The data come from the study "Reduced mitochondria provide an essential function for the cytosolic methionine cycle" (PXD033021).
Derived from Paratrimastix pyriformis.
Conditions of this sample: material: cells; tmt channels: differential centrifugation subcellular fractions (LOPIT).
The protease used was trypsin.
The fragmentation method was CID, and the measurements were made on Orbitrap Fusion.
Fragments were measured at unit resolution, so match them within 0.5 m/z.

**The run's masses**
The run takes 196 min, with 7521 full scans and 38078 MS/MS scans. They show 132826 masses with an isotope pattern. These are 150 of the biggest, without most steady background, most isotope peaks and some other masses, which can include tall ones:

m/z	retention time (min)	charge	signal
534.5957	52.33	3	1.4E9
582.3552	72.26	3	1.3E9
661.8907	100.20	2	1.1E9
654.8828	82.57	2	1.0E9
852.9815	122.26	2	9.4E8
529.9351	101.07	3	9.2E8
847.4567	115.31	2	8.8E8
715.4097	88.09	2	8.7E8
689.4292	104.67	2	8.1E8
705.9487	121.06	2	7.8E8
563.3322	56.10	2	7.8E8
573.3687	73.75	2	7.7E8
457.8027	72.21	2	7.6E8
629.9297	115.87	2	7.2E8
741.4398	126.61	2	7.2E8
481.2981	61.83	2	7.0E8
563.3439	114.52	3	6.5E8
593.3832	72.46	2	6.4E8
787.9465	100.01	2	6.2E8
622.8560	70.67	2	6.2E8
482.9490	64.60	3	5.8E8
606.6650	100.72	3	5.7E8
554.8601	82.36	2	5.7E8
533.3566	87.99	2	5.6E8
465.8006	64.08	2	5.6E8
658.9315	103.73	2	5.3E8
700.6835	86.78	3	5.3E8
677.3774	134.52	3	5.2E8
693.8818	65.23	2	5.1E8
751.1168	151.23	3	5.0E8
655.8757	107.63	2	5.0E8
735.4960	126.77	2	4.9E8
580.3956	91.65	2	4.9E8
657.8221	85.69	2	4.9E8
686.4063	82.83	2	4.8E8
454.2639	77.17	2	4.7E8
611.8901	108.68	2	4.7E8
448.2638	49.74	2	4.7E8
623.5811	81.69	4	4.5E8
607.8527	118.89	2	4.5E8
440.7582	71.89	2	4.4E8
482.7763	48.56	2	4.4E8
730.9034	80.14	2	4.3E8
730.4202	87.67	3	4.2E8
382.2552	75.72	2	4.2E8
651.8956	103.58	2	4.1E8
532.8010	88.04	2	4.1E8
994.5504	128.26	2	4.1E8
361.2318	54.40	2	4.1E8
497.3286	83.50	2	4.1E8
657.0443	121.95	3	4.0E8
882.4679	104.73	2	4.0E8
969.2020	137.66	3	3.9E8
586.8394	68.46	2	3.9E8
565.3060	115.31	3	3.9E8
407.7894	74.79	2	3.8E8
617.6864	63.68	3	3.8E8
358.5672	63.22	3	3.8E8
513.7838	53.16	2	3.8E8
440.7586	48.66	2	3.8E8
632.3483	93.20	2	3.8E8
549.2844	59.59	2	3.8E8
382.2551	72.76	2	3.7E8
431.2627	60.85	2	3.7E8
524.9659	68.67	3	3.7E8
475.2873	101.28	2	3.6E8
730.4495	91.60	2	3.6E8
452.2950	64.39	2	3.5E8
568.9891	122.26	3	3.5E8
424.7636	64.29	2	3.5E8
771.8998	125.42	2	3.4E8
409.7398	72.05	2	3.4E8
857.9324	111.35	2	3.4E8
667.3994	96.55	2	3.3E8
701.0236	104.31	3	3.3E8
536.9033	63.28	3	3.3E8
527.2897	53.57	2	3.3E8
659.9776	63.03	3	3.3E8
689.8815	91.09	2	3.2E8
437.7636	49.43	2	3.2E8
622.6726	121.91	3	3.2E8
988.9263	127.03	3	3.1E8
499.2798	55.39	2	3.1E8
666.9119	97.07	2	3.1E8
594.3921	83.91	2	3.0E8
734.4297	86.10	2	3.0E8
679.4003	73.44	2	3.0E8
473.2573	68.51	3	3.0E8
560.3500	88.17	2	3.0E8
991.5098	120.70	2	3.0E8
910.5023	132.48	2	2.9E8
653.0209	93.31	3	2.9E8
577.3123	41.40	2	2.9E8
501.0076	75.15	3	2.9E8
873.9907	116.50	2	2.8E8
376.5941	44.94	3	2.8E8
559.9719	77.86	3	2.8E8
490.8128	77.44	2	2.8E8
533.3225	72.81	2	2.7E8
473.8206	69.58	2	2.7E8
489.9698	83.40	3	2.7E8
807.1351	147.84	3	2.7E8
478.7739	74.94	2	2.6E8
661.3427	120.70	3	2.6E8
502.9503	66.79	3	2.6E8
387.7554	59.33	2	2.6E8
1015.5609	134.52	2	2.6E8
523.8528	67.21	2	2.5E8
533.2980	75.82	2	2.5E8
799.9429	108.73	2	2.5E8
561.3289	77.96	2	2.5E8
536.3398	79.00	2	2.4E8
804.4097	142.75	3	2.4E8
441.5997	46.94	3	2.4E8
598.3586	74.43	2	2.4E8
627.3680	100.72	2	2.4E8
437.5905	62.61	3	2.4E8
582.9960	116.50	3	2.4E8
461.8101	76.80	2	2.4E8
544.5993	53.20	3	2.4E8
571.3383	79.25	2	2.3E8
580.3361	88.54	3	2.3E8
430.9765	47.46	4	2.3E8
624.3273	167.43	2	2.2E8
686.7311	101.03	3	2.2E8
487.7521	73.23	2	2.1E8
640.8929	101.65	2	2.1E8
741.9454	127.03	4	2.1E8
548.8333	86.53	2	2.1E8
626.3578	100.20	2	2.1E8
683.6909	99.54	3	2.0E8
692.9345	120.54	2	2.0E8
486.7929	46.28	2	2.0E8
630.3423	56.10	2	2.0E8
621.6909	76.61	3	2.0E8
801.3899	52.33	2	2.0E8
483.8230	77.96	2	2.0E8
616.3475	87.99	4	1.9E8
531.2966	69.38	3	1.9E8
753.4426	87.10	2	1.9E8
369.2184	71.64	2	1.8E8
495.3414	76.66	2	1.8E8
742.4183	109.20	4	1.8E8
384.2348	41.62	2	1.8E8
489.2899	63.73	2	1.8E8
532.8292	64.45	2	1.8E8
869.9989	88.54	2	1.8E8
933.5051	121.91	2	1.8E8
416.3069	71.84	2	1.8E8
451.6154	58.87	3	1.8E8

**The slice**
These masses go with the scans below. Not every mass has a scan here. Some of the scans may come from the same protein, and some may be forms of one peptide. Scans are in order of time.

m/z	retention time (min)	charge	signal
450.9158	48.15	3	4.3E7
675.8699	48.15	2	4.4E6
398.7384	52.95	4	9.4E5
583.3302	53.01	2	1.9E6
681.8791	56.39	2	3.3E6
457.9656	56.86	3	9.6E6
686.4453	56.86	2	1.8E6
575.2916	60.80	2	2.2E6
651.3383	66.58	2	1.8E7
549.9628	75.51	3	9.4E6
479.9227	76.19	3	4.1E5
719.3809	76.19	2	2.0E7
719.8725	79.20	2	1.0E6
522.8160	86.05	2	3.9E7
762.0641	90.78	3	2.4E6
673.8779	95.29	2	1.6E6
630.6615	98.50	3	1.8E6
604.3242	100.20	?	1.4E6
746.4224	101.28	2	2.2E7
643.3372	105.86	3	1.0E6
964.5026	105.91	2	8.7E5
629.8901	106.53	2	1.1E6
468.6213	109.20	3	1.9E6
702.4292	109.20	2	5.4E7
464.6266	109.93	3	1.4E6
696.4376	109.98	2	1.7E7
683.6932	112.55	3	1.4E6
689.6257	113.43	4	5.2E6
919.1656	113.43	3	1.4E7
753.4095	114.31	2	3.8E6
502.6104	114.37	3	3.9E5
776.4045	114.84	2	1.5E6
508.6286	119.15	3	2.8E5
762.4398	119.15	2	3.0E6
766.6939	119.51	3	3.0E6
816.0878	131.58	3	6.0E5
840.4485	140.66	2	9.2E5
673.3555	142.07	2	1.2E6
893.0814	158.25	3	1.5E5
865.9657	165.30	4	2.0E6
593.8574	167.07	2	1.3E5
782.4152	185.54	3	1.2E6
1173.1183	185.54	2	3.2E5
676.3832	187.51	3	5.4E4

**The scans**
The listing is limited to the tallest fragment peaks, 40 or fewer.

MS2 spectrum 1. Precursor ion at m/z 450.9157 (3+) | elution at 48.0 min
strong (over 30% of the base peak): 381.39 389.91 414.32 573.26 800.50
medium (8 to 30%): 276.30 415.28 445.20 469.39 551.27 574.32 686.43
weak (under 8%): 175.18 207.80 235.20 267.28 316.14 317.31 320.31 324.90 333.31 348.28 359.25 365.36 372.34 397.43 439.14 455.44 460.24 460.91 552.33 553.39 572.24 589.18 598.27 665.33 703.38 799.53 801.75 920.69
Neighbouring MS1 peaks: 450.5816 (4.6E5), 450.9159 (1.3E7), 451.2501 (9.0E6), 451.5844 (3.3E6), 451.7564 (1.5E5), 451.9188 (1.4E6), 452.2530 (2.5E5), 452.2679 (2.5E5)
Assignment: (tmt)-EVDINHPAAR (firm)
Protein: T-complex protein 1 subunit gamma (PAPYR_254, A0ABQ8UV95)
Annotated peaks: 175.18 (y1), 207.80 (y4(2+)), 276.30 (y5(2+)), 333.31 (y6(2+)), 359.25 (b1), 389.91 (y7(2+)), 414.32 (y4), 415.28 (y4 iso1), 445.20 (parent-18(3+)), 460.24 (b6-18(2+)), 469.39 (b6(2+)), 551.27 (y5), 552.33 (y5 iso1), 573.26 (b3), 574.32 (b3 iso1), 589.18 (b9(2+)), 665.33 (y6), 686.43 (b4), 800.50 (b5)

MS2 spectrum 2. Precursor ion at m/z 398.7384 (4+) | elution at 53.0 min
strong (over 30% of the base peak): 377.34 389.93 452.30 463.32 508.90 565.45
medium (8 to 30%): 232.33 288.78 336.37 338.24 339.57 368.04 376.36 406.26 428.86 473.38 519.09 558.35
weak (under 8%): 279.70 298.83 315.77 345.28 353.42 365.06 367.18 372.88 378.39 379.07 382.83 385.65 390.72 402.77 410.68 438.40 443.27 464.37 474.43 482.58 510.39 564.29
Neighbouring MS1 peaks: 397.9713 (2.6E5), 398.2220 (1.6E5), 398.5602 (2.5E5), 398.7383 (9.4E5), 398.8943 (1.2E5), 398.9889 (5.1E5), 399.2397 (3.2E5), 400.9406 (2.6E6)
Assignment: (tmt)-DHNHAVLLSK(tmt) (firm)
Protein: E3 ubiquitin-protein ligase HERC2 (PAPYR_6903, A0ABQ8UH86)
Annotated peaks: 232.33 (y2(2+)), 288.78 (y3(2+)), 376.36 (y1), 377.34 (b8(3+)), 452.30 (b6(2+)), 463.32 (y2), 464.37 (y2 iso1), 508.90 (b7(2+)), 558.35 (y3-18), 565.45 (b8(2+))

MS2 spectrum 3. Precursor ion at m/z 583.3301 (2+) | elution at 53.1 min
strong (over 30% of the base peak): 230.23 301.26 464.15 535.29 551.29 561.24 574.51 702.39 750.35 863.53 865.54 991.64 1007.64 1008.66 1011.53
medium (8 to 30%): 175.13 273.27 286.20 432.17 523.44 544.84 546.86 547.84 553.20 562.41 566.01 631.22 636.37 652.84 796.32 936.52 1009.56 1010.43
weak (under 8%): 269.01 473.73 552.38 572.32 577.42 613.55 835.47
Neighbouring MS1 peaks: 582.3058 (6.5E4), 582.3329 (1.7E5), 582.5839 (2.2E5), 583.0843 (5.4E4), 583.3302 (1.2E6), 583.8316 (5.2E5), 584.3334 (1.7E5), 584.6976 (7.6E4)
Assignment: (tmt)-AYATNLQR (firm)
Protein: Vps52 (PAPYR_7985, A0ABQ8UE80)
Annotated peaks: 175.13 (y1), 273.27 (a1), 286.20 (y2-17), 301.26 (b1), 464.15 (b2), 535.29 (b3), 574.51 (parent-18(2+)), 631.22 (y5), 636.37 (b4), 702.39 (y6), 750.35 (b5), 835.47 (a6), 863.53 (b6), 865.54 (y7), 991.64 (b7)

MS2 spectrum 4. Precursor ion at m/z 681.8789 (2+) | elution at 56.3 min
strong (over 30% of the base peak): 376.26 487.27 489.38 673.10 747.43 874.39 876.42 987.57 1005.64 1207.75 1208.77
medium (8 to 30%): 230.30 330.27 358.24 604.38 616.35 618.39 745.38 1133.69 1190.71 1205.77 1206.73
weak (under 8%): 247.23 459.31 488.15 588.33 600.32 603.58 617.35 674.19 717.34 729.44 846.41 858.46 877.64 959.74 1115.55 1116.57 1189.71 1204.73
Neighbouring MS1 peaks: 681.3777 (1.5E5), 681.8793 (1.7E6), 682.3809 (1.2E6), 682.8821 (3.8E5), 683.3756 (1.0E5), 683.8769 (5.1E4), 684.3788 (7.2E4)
Assignment: (tmt)-QEEEEIK(tmt) (firm)
Protein: T-complex protein 1 subunit gamma (PAPYR_254, A0ABQ8UV95)
Annotated peaks: 330.27 (a1), 358.24 (b1), 376.26 (y1), 459.31 (a2), 487.27 (b2), 488.15 (b2 iso1), 489.38 (y2), 588.33 (a3), 600.32 (y3-18), 616.35 (b3), 617.35 (b3 iso1), 618.39 (y3), 673.10 (parent-18(2+)), 717.34 (a4), 729.44 (y4-18), 745.38 (b4), 747.43 (y4), 846.41 (a5), 858.46 (y5-18), 874.39 (b5), 876.42 (y5), 987.57 (b6), 1005.64 (y6)

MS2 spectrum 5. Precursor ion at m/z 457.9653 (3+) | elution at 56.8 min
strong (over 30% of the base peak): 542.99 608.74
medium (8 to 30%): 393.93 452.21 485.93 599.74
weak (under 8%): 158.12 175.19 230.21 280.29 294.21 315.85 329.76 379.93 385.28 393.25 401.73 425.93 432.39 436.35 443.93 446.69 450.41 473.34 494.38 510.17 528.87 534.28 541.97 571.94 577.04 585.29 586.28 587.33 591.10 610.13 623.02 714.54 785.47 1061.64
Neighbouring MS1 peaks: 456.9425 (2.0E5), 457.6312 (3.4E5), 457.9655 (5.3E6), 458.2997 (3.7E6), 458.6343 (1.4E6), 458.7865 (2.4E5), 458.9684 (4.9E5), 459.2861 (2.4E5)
Assignment: (tmt)-K(tmt)AQLANIR (firm)
Protein: T-complex protein 1 subunit gamma (PAPYR_254, A0ABQ8UV95)
Annotated peaks: 175.19 (y1), 329.76 (b2(2+)), 450.41 (b4(2+)), 452.21 (parent-18(3+)), 473.34 (y4), 485.93 (b5(2+)), 542.99 (b6(2+)), 586.28 (y5), 599.74 (b7(2+)), 714.54 (y6), 785.47 (y7)

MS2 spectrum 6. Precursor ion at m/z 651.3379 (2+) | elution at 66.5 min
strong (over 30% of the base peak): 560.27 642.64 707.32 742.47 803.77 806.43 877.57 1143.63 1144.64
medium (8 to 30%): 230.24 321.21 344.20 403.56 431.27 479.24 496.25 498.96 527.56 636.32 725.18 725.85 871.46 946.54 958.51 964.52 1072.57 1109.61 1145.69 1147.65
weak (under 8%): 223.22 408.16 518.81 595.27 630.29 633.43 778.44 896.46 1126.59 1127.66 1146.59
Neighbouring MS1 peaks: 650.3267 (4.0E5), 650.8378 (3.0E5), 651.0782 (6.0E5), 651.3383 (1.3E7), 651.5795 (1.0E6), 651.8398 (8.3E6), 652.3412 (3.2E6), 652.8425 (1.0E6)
Assignment: (tmt)-NSEFVASYR (firm)
Protein: Uncharacterized protein (PAPYR_3225, A0ABQ8UN28)
Annotated peaks: 321.21 (y2-17), 344.20 (b1), 408.16 (y3-17), 431.27 (b2), 479.24 (y4-17), 496.25 (y4), 560.27 (b3), 595.27 (y5), 642.64 (parent-18(2+)), 707.32 (b4), 742.47 (y6), 778.44 (a5), 806.43 (b5), 871.46 (y7), 877.57 (b6), 946.54 (b7-18), 958.51 (y8), 964.52 (b7), 1109.61 (b8-18), 1127.66 (b8)

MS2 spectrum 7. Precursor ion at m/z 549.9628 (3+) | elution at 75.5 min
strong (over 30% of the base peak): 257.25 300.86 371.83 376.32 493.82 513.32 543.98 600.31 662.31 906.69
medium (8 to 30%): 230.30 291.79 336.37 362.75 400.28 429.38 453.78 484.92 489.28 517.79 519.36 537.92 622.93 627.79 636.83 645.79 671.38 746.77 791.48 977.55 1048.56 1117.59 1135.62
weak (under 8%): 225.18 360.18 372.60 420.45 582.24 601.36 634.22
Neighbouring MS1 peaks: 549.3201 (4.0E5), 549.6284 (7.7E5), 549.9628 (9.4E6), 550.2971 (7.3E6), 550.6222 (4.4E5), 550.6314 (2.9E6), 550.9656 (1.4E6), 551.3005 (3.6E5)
Assignment: (tmt)-GLFDEDAASHK(tmt) (firm)
Protein: E3 ubiquitin-protein ligase HERC2 (PAPYR_6903, A0ABQ8UH86)
Annotated peaks: 257.25 (y2(2+)), 300.86 (y3(2+)), 336.37 (y4(2+)), 362.75 (y5-18(2+)), 371.83 (y5(2+)), 376.32 (y1), 400.28 (b2), 420.45 (y6-18(2+)), 429.38 (y6(2+)), 453.78 (b6(2+)), 484.92 (y7-18(2+)), 489.28 (b7(2+)), 493.82 (y7(2+)), 513.32 (y2), 519.36 (a3), 543.98 (parent-18(3+)), 600.31 (y3), 601.36 (y3 iso1), 627.79 (b10-18(2+)), 636.83 (b10(2+)), 662.31 (b4), 671.38 (y4), 791.48 (b5), 977.55 (b7), 1048.56 (b8), 1117.59 (b9-18), 1135.62 (b9)

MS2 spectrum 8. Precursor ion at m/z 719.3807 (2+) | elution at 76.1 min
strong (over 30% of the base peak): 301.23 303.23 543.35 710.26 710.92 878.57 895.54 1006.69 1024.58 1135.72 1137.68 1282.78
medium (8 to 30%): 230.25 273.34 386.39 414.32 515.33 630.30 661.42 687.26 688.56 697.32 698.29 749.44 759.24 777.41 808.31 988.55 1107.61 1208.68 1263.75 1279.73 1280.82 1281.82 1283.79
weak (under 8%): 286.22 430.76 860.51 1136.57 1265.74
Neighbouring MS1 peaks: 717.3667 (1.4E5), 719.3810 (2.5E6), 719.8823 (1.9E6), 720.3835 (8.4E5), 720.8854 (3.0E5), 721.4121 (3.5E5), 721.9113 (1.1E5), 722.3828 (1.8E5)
Assignment: (tmt)-ALESFTQEQR (firm)
Protein: E3 ubiquitin-protein ligase HERC2 (PAPYR_6903, A0ABQ8UH86)
Annotated peaks: 273.34 (a1), 286.22 (y2-17), 301.23 (b1), 303.23 (y2), 386.39 (a2), 414.32 (b2 or y3-18), 515.33 (a3), 543.35 (b3), 630.30 (b4), 661.42 (y5), 710.26 (parent-18(2+)), 777.41 (b5), 860.51 (b6-18), 878.57 (b6), 895.54 (y7), 988.55 (b7-18), 1006.69 (b7), 1024.58 (y8), 1135.72 (b8), 1136.57 (b8 iso1), 1137.68 (y9), 1263.75 (b9)

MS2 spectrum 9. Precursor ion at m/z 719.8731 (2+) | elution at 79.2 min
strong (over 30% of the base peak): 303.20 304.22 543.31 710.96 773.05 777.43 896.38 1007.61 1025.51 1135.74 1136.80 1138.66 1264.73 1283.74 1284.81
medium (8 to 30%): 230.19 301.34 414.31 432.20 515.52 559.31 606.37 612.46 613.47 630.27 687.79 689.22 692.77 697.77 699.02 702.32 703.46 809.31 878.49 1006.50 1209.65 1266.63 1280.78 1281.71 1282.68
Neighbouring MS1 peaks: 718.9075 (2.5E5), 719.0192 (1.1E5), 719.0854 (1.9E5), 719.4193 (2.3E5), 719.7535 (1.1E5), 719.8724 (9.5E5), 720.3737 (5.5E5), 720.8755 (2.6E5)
Against scan 8, the neutral mass is about 0.98 Da heavier. Shared peaks include scan 8's b1, b3, b4, b5, b6 and y2.
Assignment: (tmt)-ALESFTQ(deam)EQR (fair); else (tmt)-ALESFTQEQ(deam)R (speculative)
Protein: E3 ubiquitin-protein ligase HERC2 (PAPYR_6903, A0ABQ8UH86)
Annotated peaks (first sequence): 301.34 (b1), 303.20 (y2), 414.31 (b2), 432.20 (y3), 543.31 (b3), 612.46 (b4-18), 630.27 (b4), 710.96 (parent-18(2+)), 777.43 (b5), 809.31 (y6), 878.49 (b6), 896.38 (y7), 1007.61 (b7), 1025.51 (y8), 1138.66 (y9), 1264.73 (b9)

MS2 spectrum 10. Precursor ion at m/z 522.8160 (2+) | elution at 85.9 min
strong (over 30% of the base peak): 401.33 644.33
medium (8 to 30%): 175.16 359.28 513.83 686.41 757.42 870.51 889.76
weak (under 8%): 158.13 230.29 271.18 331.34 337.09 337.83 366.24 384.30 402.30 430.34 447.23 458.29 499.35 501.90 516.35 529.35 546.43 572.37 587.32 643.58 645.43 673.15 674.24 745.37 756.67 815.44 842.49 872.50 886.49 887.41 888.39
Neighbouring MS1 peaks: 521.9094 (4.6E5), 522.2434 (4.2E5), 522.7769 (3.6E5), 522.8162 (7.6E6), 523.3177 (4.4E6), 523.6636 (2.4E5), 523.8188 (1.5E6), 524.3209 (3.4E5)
Assignment: (tmt)-EVADLIR (good)
Protein: T-complex protein 1 subunit gamma (PAPYR_254, A0ABQ8UV95)
Annotated peaks: 158.13 (y1-17), 175.16 (y1), 271.18 (y2-17), 331.34 (a1), 359.28 (b1), 401.33 (y3), 402.30 (y3 iso1), 458.29 (b2), 513.83 (parent-18(2+)), 529.35 (b3), 587.32 (y5), 644.33 (b4), 645.43 (b4 iso1), 686.41 (y6), 757.42 (b5), 870.51 (b6)

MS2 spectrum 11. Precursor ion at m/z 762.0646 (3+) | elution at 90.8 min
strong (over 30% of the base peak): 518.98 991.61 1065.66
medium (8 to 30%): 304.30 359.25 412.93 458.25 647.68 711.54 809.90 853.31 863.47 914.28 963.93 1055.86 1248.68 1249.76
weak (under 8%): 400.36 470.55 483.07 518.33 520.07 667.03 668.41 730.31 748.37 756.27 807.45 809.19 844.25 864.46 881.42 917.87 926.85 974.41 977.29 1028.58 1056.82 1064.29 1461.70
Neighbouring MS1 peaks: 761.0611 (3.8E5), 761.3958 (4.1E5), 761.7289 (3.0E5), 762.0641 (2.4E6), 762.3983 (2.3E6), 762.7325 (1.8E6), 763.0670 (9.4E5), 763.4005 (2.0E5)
Assignment: (tmt)-EVPLRPN(deam)GAEQPVSFEER (good)
Protein: E3 ubiquitin-protein ligase HERC2 (PAPYR_6903, A0ABQ8UH86)
Annotated peaks: 304.30 (y2), 359.25 (b1), 412.93 (b5(2+)), 458.25 (b2), 518.98 (b7(2+)), 647.68 (b10(2+)), 668.41 (b4), 711.54 (b11(2+)), 748.37 (y6-18), 756.27 (parent-18(3+)), 807.45 (b5-17), 809.19 (y14(2+)), 809.90 (b13(2+)), 853.31 (b14(2+)), 863.47 (y7), 864.46 (y7 iso1), 914.28 (y16(2+)), 926.85 (b15(2+)), 963.93 (y17(2+)), 974.41 (y8-17), 991.61 (y8), 1055.86 (b17(2+)), 1065.66 (a8), 1248.68 (y11), 1249.76 (y11 iso1)

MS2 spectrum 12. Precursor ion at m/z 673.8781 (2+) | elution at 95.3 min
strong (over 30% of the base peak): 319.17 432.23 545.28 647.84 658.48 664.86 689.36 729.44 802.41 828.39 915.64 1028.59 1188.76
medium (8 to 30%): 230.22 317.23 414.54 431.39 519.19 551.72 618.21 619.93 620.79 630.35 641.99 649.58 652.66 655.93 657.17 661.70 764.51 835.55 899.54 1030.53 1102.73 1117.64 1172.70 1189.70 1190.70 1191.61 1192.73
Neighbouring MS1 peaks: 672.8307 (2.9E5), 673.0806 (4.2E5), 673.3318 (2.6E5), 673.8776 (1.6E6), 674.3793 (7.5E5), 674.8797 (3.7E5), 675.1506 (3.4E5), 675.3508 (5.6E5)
Assignment: (tmt)-SDLIAVAEGSR (firm)
Protein: Vps52 (PAPYR_7985, A0ABQ8UE80)
Annotated peaks: 317.23 (b1), 319.17 (y3), 432.23 (b2), 519.19 (y5), 545.28 (b3), 618.21 (y6), 630.35 (a4), 658.48 (b4), 664.86 (parent-18(2+)), 689.36 (y7), 729.44 (b5), 802.41 (y8), 828.39 (b6), 899.54 (b7), 915.64 (y9), 1028.59 (b8), 1030.53 (y10), 1172.70 (b10)

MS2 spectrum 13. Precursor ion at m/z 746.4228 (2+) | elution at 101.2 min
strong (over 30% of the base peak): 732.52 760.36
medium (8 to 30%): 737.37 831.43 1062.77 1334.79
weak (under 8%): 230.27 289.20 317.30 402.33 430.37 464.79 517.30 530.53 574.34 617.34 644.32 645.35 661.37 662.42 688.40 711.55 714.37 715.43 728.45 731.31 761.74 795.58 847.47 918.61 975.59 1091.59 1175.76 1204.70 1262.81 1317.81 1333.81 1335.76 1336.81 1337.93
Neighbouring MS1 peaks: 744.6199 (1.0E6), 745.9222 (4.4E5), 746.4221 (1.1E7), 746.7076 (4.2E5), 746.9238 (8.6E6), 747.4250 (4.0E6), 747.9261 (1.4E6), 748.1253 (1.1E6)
Assignment: (tmt)-SLSGADAPYILR (firm)
Protein: Uncharacterized protein (PAPYR_3225, A0ABQ8UN28)
Annotated peaks: 317.30 (b1), 402.33 (a2), 430.37 (b2), 517.30 (b3), 574.34 (b4), 645.35 (b5), 661.37 (y5), 662.42 (y5 iso1), 732.52 (y6), 737.37 (parent-18(2+)), 760.36 (b6), 831.43 (b7), 847.47 (y7), 975.59 (y9), 1062.77 (y10), 1091.59 (b9), 1175.76 (y11), 1204.70 (b10), 1317.81 (b11)

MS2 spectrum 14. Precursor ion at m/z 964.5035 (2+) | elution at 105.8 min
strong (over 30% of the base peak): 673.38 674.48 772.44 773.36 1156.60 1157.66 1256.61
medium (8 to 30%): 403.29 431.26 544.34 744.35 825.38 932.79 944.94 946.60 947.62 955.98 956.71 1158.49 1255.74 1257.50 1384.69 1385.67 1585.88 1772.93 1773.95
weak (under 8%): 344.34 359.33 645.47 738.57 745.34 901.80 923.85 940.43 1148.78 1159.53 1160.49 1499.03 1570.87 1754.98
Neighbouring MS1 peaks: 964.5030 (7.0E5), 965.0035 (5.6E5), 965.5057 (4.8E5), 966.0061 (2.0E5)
Assignment: (tmt)-NSIEVPAYSSYEALR (firm)
Protein: E3 ubiquitin-protein ligase HERC2 (PAPYR_6903, A0ABQ8UH86)
Annotated peaks: 344.34 (b1), 359.33 (y3), 403.29 (a2), 431.26 (b2), 544.34 (b3), 645.47 (a4), 673.38 (b4), 674.48 (b4 iso1), 738.57 (y6), 744.35 (a5), 772.44 (b5), 773.36 (b5 iso1), 825.38 (y7), 940.43 (b7), 1156.60 (y10), 1255.74 (y11), 1384.69 (y12)

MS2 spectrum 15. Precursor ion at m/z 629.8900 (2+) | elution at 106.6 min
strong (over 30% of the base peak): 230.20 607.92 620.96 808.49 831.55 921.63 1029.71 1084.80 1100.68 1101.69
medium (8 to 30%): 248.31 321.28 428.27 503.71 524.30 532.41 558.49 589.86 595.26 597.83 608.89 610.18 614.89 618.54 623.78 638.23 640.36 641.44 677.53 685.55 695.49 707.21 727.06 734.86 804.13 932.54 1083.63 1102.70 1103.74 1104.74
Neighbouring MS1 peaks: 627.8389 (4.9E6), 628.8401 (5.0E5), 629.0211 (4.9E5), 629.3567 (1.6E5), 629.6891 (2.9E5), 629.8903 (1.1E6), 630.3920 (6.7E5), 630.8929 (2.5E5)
Assignment: (tmt)-PTPIGLIYR (firm)
Protein: Uncharacterized protein (PAPYR_3225, A0ABQ8UN28)
Annotated peaks: 321.28 (y2-17), 428.27 (b2), 620.96 (parent-18(2+)), 677.53 (b5-18), 695.49 (b5), 808.49 (b6), 831.55 (y7), 921.63 (b7), 932.54 (y8), 1084.80 (b8)

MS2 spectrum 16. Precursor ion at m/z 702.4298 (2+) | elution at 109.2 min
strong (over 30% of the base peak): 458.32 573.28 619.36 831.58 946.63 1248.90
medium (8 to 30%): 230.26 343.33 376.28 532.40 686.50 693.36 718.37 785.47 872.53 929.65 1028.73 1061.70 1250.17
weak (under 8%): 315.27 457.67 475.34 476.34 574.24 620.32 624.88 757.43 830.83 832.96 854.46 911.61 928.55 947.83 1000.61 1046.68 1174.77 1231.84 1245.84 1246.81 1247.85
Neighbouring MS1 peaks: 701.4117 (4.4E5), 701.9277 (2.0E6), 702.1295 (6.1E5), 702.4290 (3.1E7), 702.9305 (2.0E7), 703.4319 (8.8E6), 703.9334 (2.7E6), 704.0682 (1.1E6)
Assignment: (tmt)-IDDIVSGVK(tmt) (firm)
Protein: T-complex protein 1 subunit gamma (PAPYR_254, A0ABQ8UV95)
Annotated peaks: 315.27 (a1), 343.33 (b1), 376.28 (y1), 458.32 (b2), 475.34 (y2), 532.40 (y3), 573.28 (b3), 574.24 (b3 iso1), 619.36 (y4), 620.32 (y4 iso1), 686.50 (b4), 693.36 (parent-18(2+)), 718.37 (y5), 757.43 (a5), 785.47 (b5), 831.58 (y6), 854.46 (b6-18), 872.53 (b6), 911.61 (b7-18), 928.55 (y7-18), 929.65 (b7), 946.63 (y7), 947.83 (y7 iso1), 1000.61 (a8), 1028.73 (b8), 1061.70 (y8)

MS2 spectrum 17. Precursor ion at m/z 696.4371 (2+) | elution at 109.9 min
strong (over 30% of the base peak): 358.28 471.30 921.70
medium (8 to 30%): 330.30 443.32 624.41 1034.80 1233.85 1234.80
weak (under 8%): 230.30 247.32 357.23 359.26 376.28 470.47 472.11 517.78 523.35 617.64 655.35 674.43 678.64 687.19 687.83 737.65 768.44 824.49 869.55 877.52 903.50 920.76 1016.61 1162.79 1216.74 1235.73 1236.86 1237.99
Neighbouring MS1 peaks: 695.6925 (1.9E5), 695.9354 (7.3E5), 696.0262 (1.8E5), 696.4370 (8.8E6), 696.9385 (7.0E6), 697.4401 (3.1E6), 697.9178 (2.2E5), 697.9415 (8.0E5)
Assignment: (tmt)-QIPSLTFK(tmt) (firm)
Protein: Uncharacterized protein (PAPYR_3225, A0ABQ8UN28)
Annotated peaks: 330.30 (a1), 358.28 (b1), 376.28 (y1), 443.32 (a2), 471.30 (b2), 472.11 (b2 iso1), 523.35 (y2), 624.41 (y3), 655.35 (b4), 737.65 (y4), 768.44 (b5), 824.49 (y5), 869.55 (b6), 903.50 (y6-18), 921.70 (y6), 1034.80 (y7)

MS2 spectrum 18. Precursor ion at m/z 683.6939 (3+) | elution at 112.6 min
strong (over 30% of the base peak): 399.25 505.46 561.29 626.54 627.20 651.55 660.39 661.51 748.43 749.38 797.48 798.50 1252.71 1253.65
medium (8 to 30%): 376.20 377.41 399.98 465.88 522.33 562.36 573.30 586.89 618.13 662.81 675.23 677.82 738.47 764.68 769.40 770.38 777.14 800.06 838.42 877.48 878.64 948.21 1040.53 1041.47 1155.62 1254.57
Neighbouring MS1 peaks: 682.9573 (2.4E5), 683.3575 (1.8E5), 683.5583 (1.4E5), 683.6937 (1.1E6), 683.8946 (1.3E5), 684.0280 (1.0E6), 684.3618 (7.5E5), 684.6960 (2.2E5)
Assignment: (tmt)-FLAVHPDYEPEFVTR (firm)
Protein: E3 ubiquitin-protein ligase HERC2 (PAPYR_6903, A0ABQ8UH86)
Annotated peaks: 399.25 (b5(2+)), 505.46 (b7(2+)), 522.33 (y4), 561.29 (b3), 562.36 (b3 iso1), 586.89 (b8(2+)), 627.20 (y10(2+)), 651.55 (b9(2+) or y5), 660.39 (b4), 677.82 (parent-18(3+)), 748.43 (y6), 749.38 (y6 iso1), 764.68 (b11(2+)), 797.48 (b5), 798.50 (b5 iso1), 838.42 (b12(2+)), 877.48 (y7), 1040.53 (y8), 1041.47 (y8 iso1), 1155.62 (y9), 1252.71 (y10), 1253.65 (y10 iso1)

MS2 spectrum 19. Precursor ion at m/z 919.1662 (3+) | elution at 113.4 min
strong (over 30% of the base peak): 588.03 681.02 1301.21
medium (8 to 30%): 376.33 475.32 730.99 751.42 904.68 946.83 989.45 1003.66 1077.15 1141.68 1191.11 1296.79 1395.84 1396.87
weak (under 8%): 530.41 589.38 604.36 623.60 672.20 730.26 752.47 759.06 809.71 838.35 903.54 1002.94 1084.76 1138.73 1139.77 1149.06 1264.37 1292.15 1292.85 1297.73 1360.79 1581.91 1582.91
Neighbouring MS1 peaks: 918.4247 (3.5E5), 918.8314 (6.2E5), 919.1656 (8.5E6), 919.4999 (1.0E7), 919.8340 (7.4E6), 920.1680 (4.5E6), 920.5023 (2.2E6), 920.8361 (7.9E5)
Assignment: (tmt)-TEELK(tmt)DADVGTGC(cam)GLFEVK(tmt) (firm)
Protein: T-complex protein 1 subunit gamma (PAPYR_254, A0ABQ8UV95)
Annotated peaks: 376.33 (y1), 475.32 (y2), 530.41 (b5(2+)), 588.03 (b6(2+)), 589.38 (b3), 604.36 (y3), 623.60 (b7(2+)), 681.02 (b8(2+)), 751.42 (y4), 752.47 (y4 iso1), 759.06 (b10(2+)), 809.71 (b11(2+)), 838.35 (b12(2+)), 903.54 (y6-18), 904.68 (y6-17), 946.83 (b14(2+)), 1002.94 (b15(2+)), 1138.73 (y8), 1149.06 (y17(2+)), 1191.11 (b18(2+)), 1296.79 (y10), 1297.73 (y10 iso1), 1360.79 (b8), 1395.84 (y11), 1396.87 (y11 iso1), 1581.91 (y13), 1582.91 (y13 iso1)

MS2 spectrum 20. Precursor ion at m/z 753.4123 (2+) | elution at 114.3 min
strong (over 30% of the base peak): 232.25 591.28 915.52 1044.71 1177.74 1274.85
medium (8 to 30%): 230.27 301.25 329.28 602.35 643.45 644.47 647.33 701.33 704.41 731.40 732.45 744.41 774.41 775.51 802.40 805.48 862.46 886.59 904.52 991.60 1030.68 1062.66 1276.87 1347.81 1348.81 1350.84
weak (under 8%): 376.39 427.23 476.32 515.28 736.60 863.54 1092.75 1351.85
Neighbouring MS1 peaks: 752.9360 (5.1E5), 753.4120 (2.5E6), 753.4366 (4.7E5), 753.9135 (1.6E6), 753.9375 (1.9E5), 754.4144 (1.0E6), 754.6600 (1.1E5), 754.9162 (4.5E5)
Assignment: (tmt)-VFDLTVSAPDGR (firm)
Protein: Uncharacterized protein (PAPYR_3225, A0ABQ8UN28)
Annotated peaks: 232.25 (y2), 301.25 (a1), 329.28 (b1), 427.23 (y4-17), 476.32 (b2), 515.28 (y5), 591.28 (b3), 602.35 (y6), 701.33 (y7), 704.41 (b4), 744.41 (parent-18(2+)), 802.40 (y8), 805.48 (b5), 886.59 (b6-18), 904.52 (b6), 915.52 (y9), 991.60 (b7), 1030.68 (y10), 1044.71 (b8-18), 1062.66 (b8), 1177.74 (y11), 1274.85 (b10)

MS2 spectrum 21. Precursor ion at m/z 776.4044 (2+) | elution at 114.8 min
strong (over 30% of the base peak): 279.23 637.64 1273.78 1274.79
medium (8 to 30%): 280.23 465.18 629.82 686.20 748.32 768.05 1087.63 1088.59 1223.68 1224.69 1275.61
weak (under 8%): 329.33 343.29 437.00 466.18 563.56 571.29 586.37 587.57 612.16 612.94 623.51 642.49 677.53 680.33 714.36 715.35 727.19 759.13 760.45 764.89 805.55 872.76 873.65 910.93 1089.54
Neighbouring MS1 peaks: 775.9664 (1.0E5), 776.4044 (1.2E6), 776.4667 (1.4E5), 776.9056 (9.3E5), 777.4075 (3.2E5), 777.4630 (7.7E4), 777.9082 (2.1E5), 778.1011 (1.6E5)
Assignment: (tmt)-AATIQGTSQWPY (good)
Protein: T-complex protein 1 subunit gamma (PAPYR_254, A0ABQ8UV95)
Annotated peaks: 279.23 (y2), 465.18 (y3), 466.18 (y3 iso1), 586.37 (b4), 680.33 (y5), 714.36 (b5), 872.76 (b7), 873.65 (b7 iso1), 1087.63 (b9), 1273.78 (b10)

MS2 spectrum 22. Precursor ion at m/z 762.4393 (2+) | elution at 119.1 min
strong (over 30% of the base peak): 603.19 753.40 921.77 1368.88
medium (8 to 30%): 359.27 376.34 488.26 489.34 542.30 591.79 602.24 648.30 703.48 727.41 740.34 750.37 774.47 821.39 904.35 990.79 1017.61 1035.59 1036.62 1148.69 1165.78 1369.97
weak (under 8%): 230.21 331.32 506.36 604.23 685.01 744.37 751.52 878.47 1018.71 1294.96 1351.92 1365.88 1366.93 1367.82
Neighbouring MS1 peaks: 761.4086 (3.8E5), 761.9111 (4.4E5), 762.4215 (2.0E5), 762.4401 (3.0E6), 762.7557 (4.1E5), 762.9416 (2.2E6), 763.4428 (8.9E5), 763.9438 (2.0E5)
Assignment: (tmt)-EEDFATLLK(tmt) (firm)
Protein: T-complex protein 1 subunit gamma (PAPYR_254, A0ABQ8UV95)
Annotated peaks: 331.32 (a1), 359.27 (b1), 376.34 (y1), 488.26 (b2), 489.34 (y2), 602.24 (y3), 603.19 (b3), 604.23 (b3 iso1), 703.48 (y4), 750.37 (b4), 751.52 (b4 iso1), 753.40 (parent-18(2+)), 774.47 (y5), 821.39 (b5), 904.35 (b6-18), 921.77 (y6), 1017.61 (b7-18), 1035.59 (b7), 1148.69 (b8), 1165.78 (y8)

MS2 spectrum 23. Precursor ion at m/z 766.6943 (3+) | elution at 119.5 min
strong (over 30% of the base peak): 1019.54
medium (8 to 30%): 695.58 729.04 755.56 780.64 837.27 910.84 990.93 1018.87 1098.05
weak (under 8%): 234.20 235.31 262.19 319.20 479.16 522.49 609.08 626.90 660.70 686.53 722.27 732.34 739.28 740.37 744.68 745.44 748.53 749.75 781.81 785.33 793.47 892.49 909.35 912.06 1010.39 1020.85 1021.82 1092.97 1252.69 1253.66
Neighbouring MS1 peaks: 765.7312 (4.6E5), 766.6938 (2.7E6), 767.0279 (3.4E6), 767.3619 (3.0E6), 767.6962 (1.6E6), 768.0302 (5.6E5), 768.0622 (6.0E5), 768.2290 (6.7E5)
Against scan 18, the neutral mass is about 249.00 Da heavier. The peaks in common include scan 18's y6, y10 and y10(2+).
Assignment: NFGC(cam)FLAVHPDYEPEFVTR (firm)
Protein: E3 ubiquitin-protein ligase HERC2 (PAPYR_6903, A0ABQ8UH86)
Annotated peaks: 234.20 (a2), 262.19 (b2), 626.90 (y10(2+)), 686.53 (y11-18(2+)), 695.58 (y11(2+)), 722.27 (b6-17), 729.04 (y18(3+)), 748.53 (y6), 780.64 (y13(2+)), 837.27 (y14(2+)), 910.84 (y15(2+)), 990.93 (y16(2+)), 1018.87 (y17(2+)), 1252.69 (y10), 1253.66 (y10 iso1)

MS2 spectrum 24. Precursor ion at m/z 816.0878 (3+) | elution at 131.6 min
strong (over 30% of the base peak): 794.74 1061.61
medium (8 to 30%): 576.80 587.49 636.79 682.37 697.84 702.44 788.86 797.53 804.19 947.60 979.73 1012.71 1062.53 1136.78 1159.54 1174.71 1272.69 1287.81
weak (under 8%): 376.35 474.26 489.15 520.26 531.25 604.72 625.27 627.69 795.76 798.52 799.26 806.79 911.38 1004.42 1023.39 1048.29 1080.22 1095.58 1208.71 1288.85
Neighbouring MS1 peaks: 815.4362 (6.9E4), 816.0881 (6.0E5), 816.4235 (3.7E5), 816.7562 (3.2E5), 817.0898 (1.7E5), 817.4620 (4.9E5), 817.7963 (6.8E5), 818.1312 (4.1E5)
Assignment: (tmt)-MLIDNMGGILM(ox)TNDGHSILR (firm)
Protein: T-complex protein 1 subunit gamma (PAPYR_254, A0ABQ8UV95)
Annotated peaks: 587.49 (b3), 636.79 (y11(2+)), 682.37 (y6), 702.44 (b4), 797.53 (y7), 947.60 (b6), 1012.71 (y9), 1061.61 (b8), 1062.53 (b8 iso1), 1080.22 (b18(2+)), 1136.78 (b19(2+)), 1159.54 (y10), 1174.71 (b9), 1272.69 (y11), 1287.81 (b10), 1288.85 (b10 iso1)

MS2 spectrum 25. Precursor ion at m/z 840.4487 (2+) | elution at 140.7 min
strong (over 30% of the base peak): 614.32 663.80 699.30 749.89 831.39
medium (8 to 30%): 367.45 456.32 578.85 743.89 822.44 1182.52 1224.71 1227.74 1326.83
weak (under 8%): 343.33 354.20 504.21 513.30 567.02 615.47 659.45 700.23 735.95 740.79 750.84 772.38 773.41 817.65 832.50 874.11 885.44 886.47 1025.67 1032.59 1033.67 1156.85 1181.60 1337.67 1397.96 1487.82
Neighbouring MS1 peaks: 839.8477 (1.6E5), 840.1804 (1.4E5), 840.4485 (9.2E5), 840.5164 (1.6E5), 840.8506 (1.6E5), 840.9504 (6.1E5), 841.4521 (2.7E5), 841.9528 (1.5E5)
Assignment: (tmt)-LLPGGGATEMAVATY (firm)
Protein: T-complex protein 1 subunit gamma (PAPYR_254, A0ABQ8UV95)
Annotated peaks: 343.33 (b1), 354.20 (y3), 456.32 (b2), 831.39 (parent-18(2+)), 885.44 (y8), 1025.67 (b9), 1156.85 (b10), 1224.71 (y13), 1227.74 (b11), 1326.83 (b12), 1337.67 (y14), 1397.96 (b13)

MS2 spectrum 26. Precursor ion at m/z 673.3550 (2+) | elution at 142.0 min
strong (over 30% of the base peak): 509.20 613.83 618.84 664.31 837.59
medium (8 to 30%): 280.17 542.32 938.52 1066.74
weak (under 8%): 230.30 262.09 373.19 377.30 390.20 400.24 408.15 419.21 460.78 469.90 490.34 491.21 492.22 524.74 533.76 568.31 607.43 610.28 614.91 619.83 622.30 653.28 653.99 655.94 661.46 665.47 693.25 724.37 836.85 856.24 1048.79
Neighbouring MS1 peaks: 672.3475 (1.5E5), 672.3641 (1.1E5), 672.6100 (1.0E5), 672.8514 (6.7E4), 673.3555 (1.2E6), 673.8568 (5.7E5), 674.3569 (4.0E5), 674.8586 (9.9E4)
Assignment: (tmt)-FLYAITQC(cam)T (firm)
Protein: E3 ubiquitin-protein ligase HERC2 (PAPYR_6903, A0ABQ8UH86)
Annotated peaks: 262.09 (y2-18), 280.17 (y2), 377.30 (b1), 390.20 (y3-18), 408.15 (y3), 490.34 (b2), 491.21 (y4-18), 509.20 (y4), 622.30 (y5), 653.28 (b3), 664.31 (parent-18(2+)), 693.25 (y6), 724.37 (b4), 837.59 (b5), 856.24 (y7), 938.52 (b6), 1066.74 (b7)

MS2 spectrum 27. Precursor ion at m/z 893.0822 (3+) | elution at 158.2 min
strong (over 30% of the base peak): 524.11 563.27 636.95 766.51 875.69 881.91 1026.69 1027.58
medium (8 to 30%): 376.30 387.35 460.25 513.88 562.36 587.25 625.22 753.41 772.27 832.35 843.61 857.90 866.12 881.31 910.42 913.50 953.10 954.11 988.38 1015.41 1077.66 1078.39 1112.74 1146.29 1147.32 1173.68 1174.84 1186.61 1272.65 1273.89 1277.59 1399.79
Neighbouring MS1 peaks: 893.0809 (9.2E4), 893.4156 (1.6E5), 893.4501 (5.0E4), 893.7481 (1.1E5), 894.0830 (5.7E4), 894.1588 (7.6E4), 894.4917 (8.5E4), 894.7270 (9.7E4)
Assignment: (tmt)-QNPENTIFVQMMDQFTSM(ox)DR (firm)
Protein: E3 ubiquitin-protein ligase HERC2 (PAPYR_6903, A0ABQ8UH86)
Annotated peaks: 513.88 (b7(2+)), 524.11 (y4), 625.22 (y5), 636.95 (b9(2+)), 766.51 (b11(2+)), 772.27 (y6), 832.35 (b12(2+)), 913.50 (b6), 1015.41 (y8), 1026.69 (b7 or b15(2+)), 1077.66 (b16(2+)), 1146.29 (y9), 1147.32 (y9 iso1), 1173.68 (b8), 1174.84 (b8 iso1), 1272.65 (b9), 1277.59 (y10)

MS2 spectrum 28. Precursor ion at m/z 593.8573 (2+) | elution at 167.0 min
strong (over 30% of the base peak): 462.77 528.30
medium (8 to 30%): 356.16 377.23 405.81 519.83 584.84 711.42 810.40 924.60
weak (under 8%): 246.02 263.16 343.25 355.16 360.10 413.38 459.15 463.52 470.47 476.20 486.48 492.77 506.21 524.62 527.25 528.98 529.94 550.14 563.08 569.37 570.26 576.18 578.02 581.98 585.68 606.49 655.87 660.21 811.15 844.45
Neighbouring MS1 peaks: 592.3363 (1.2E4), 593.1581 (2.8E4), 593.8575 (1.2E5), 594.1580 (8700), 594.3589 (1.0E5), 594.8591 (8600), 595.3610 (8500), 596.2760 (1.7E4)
Assignment: (tmt)-LPSALVNML (firm)
Protein: E3 ubiquitin-protein ligase HERC2 (PAPYR_6903, A0ABQ8UH86)
Annotated peaks: 263.16 (y2), 343.25 (b1), 360.10 (y3-17), 377.23 (y3), 459.15 (y4-17), 476.20 (y4), 527.25 (b3), 584.84 (parent-18(2+)), 711.42 (b5), 810.40 (b6), 844.45 (y8), 924.60 (b7)

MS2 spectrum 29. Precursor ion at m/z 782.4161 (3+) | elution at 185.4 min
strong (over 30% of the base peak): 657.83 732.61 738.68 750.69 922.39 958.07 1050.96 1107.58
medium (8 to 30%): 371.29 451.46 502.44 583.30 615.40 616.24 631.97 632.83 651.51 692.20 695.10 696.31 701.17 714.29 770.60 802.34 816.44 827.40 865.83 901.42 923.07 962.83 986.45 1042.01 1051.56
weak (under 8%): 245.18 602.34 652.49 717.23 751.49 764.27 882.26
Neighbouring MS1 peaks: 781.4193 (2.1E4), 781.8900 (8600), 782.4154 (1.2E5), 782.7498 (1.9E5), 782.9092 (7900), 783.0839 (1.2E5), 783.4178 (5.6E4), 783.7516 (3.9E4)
Assignment: (tmt)-AQDEEVGDGTTSVIVLAGEIL (good)
Protein: T-complex protein 1 subunit gamma (PAPYR_254, A0ABQ8UV95)
Annotated peaks: 245.18 (y2), 502.44 (y5), 615.40 (y6), 657.83 (b11-18(2+)), 714.29 (y7), 750.69 (b13-18(2+)), 802.34 (b5), 816.44 (b14(2+)), 827.40 (y8), 865.83 (b15(2+)), 901.42 (b6), 922.39 (b16(2+)), 958.07 (b17(2+)), 986.45 (b18(2+)), 1042.01 (b19-18(2+)), 1050.96 (b19(2+)), 1107.58 (b20(2+))

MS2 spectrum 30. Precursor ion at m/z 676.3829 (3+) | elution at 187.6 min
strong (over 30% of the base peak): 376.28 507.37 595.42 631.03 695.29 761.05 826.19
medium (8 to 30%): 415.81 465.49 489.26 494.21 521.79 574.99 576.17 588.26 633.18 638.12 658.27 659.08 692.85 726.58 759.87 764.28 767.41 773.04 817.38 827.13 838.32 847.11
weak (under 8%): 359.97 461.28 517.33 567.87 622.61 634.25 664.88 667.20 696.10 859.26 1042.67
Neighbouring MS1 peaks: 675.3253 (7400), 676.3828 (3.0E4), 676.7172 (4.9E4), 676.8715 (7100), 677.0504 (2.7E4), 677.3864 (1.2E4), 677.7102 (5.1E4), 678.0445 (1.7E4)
Assignment: (tmt)-SDTALIVLFAEMMK(tmt) (good)
Protein: CMP-sialic acid transporter 1 (PAPYR_8583, A0ABQ8UHI2)
Annotated peaks: 376.28 (y1), 465.49 (b7(2+)), 489.26 (y2-18), 507.37 (y2), 521.79 (b8(2+)), 595.42 (b9(2+)), 631.03 (b10(2+)), 638.12 (y3), 695.29 (b11(2+)), 761.05 (b12(2+)), 767.41 (y4), 817.38 (b13-18(2+)), 826.19 (b13(2+)), 838.32 (y5), 847.11 (y13-18(2+)), 1042.67 (b8)

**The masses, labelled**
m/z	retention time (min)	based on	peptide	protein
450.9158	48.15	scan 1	(tmt)-EVDINHPAAR	T-complex protein 1 subunit gamma (A0ABQ8UV95)
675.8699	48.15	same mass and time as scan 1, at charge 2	(tmt)-EVDINHPAAR	T-complex protein 1 subunit gamma (A0ABQ8UV95)
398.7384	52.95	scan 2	(tmt)-DHNHAVLLSK(tmt)	E3 ubiquitin-protein ligase HERC2 (A0ABQ8UH86)
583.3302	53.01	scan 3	(tmt)-AYATNLQR	Vps52 (A0ABQ8UE80)
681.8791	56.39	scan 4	(tmt)-QEEEEIK(tmt)	T-complex protein 1 subunit gamma (A0ABQ8UV95)
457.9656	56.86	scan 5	(tmt)-K(tmt)AQLANIR	T-complex protein 1 subunit gamma (A0ABQ8UV95)
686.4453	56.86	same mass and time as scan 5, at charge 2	(tmt)-K(tmt)AQLANIR	T-complex protein 1 subunit gamma (A0ABQ8UV95)
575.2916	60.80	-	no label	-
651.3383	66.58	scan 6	(tmt)-NSEFVASYR	Uncharacterized protein (A0ABQ8UN28)
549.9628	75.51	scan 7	(tmt)-GLFDEDAASHK(tmt)	E3 ubiquitin-protein ligase HERC2 (A0ABQ8UH86)
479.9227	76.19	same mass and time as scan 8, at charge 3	(tmt)-ALESFTQEQR	E3 ubiquitin-protein ligase HERC2 (A0ABQ8UH86)
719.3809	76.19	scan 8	(tmt)-ALESFTQEQR	E3 ubiquitin-protein ligase HERC2 (A0ABQ8UH86)
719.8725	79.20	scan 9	(tmt)-ALESFTQ(deam)EQR (site uncertain)	E3 ubiquitin-protein ligase HERC2 (A0ABQ8UH86)
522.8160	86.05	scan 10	(tmt)-EVADLIR	T-complex protein 1 subunit gamma (A0ABQ8UV95)
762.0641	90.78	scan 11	(tmt)-EVPLRPN(deam)GAEQPVSFEER	E3 ubiquitin-protein ligase HERC2 (A0ABQ8UH86)
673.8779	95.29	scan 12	(tmt)-SDLIAVAEGSR	Vps52 (A0ABQ8UE80)
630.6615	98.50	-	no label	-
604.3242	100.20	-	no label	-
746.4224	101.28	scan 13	(tmt)-SLSGADAPYILR	Uncharacterized protein (A0ABQ8UN28)
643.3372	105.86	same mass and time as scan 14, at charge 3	(tmt)-NSIEVPAYSSYEALR	E3 ubiquitin-protein ligase HERC2 (A0ABQ8UH86)
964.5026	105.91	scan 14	(tmt)-NSIEVPAYSSYEALR	E3 ubiquitin-protein ligase HERC2 (A0ABQ8UH86)
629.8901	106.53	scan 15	(tmt)-PTPIGLIYR	Uncharacterized protein (A0ABQ8UN28)
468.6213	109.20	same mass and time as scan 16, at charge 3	(tmt)-IDDIVSGVK(tmt)	T-complex protein 1 subunit gamma (A0ABQ8UV95)
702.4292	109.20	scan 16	(tmt)-IDDIVSGVK(tmt)	T-complex protein 1 subunit gamma (A0ABQ8UV95)
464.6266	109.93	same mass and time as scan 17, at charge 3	(tmt)-QIPSLTFK(tmt)	Uncharacterized protein (A0ABQ8UN28)
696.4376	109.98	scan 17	(tmt)-QIPSLTFK(tmt)	Uncharacterized protein (A0ABQ8UN28)
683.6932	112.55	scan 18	(tmt)-FLAVHPDYEPEFVTR	E3 ubiquitin-protein ligase HERC2 (A0ABQ8UH86)
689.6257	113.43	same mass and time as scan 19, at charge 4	(tmt)-TEELK(tmt)DADVGTGC(cam)GLFEVK(tmt)	T-complex protein 1 subunit gamma (A0ABQ8UV95)
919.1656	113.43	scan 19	(tmt)-TEELK(tmt)DADVGTGC(cam)GLFEVK(tmt)	T-complex protein 1 subunit gamma (A0ABQ8UV95)
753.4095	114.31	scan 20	(tmt)-VFDLTVSAPDGR	Uncharacterized protein (A0ABQ8UN28)
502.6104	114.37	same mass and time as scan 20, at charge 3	(tmt)-VFDLTVSAPDGR	Uncharacterized protein (A0ABQ8UN28)
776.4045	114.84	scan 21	(tmt)-AATIQGTSQWPY	T-complex protein 1 subunit gamma (A0ABQ8UV95)
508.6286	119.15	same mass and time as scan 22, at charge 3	(tmt)-EEDFATLLK(tmt)	T-complex protein 1 subunit gamma (A0ABQ8UV95)
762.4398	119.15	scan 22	(tmt)-EEDFATLLK(tmt)	T-complex protein 1 subunit gamma (A0ABQ8UV95)
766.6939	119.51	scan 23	NFGC(cam)FLAVHPDYEPEFVTR	E3 ubiquitin-protein ligase HERC2 (A0ABQ8UH86)
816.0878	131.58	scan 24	(tmt)-MLIDNMGGILM(ox)TNDGHSILR	T-complex protein 1 subunit gamma (A0ABQ8UV95)
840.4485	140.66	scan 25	(tmt)-LLPGGGATEMAVATY	T-complex protein 1 subunit gamma (A0ABQ8UV95)
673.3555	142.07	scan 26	(tmt)-FLYAITQC(cam)T	E3 ubiquitin-protein ligase HERC2 (A0ABQ8UH86)
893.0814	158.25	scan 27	(tmt)-QNPENTIFVQMMDQFTSM(ox)DR	E3 ubiquitin-protein ligase HERC2 (A0ABQ8UH86)
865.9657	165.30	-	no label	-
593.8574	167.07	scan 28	(tmt)-LPSALVNML	E3 ubiquitin-protein ligase HERC2 (A0ABQ8UH86)
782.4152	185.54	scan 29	(tmt)-AQDEEVGDGTTSVIVLAGEIL	T-complex protein 1 subunit gamma (A0ABQ8UV95)
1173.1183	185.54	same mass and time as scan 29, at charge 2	(tmt)-AQDEEVGDGTTSVIVLAGEIL	T-complex protein 1 subunit gamma (A0ABQ8UV95)
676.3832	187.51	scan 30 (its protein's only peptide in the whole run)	(tmt)-SDTALIVLFAEMMK(tmt)	CMP-sialic acid transporter 1 (A0ABQ8UHI2) (rests on one peptide)

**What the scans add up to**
- Scans 1, 4, 5, 10, 16, 19, 21, 22, 24, 25 and 29: 11 peptides of T-complex protein 1 subunit gamma (PAPYR_254, A0ABQ8UV95). These scans cover residues 23-30, 34-40, 51-80, 88-108, 272-287, 346-364, 418-432, 437-448 and 534-542 of its 564 residues.
- Scans 2, 7, 8, 9, 11, 14, 18, 23, 26, 27 and 28: 10 peptides of E3 ubiquitin-protein ligase HERC2 (PAPYR_6903, A0ABQ8UH86). These scans cover residues 3414-3423, 3464-3482, 3572-3580, 3684-3694, 3794-3813, 4018-4035, 4115-4124, 4173-4187 and 4190-4198 of its 4214 residues.
- Scans 3 and 12: 2 peptides of Vps52 (PAPYR_7985, A0ABQ8UE80). These scans cover residues 291-298 and 307-317 of its 869 residues.
- Scans 6, 13, 15, 17 and 20: 5 peptides of Uncharacterized protein (PAPYR_3225, A0ABQ8UN28). These scans cover residues 30-46, 166-186 and 239-250 of its 328 residues.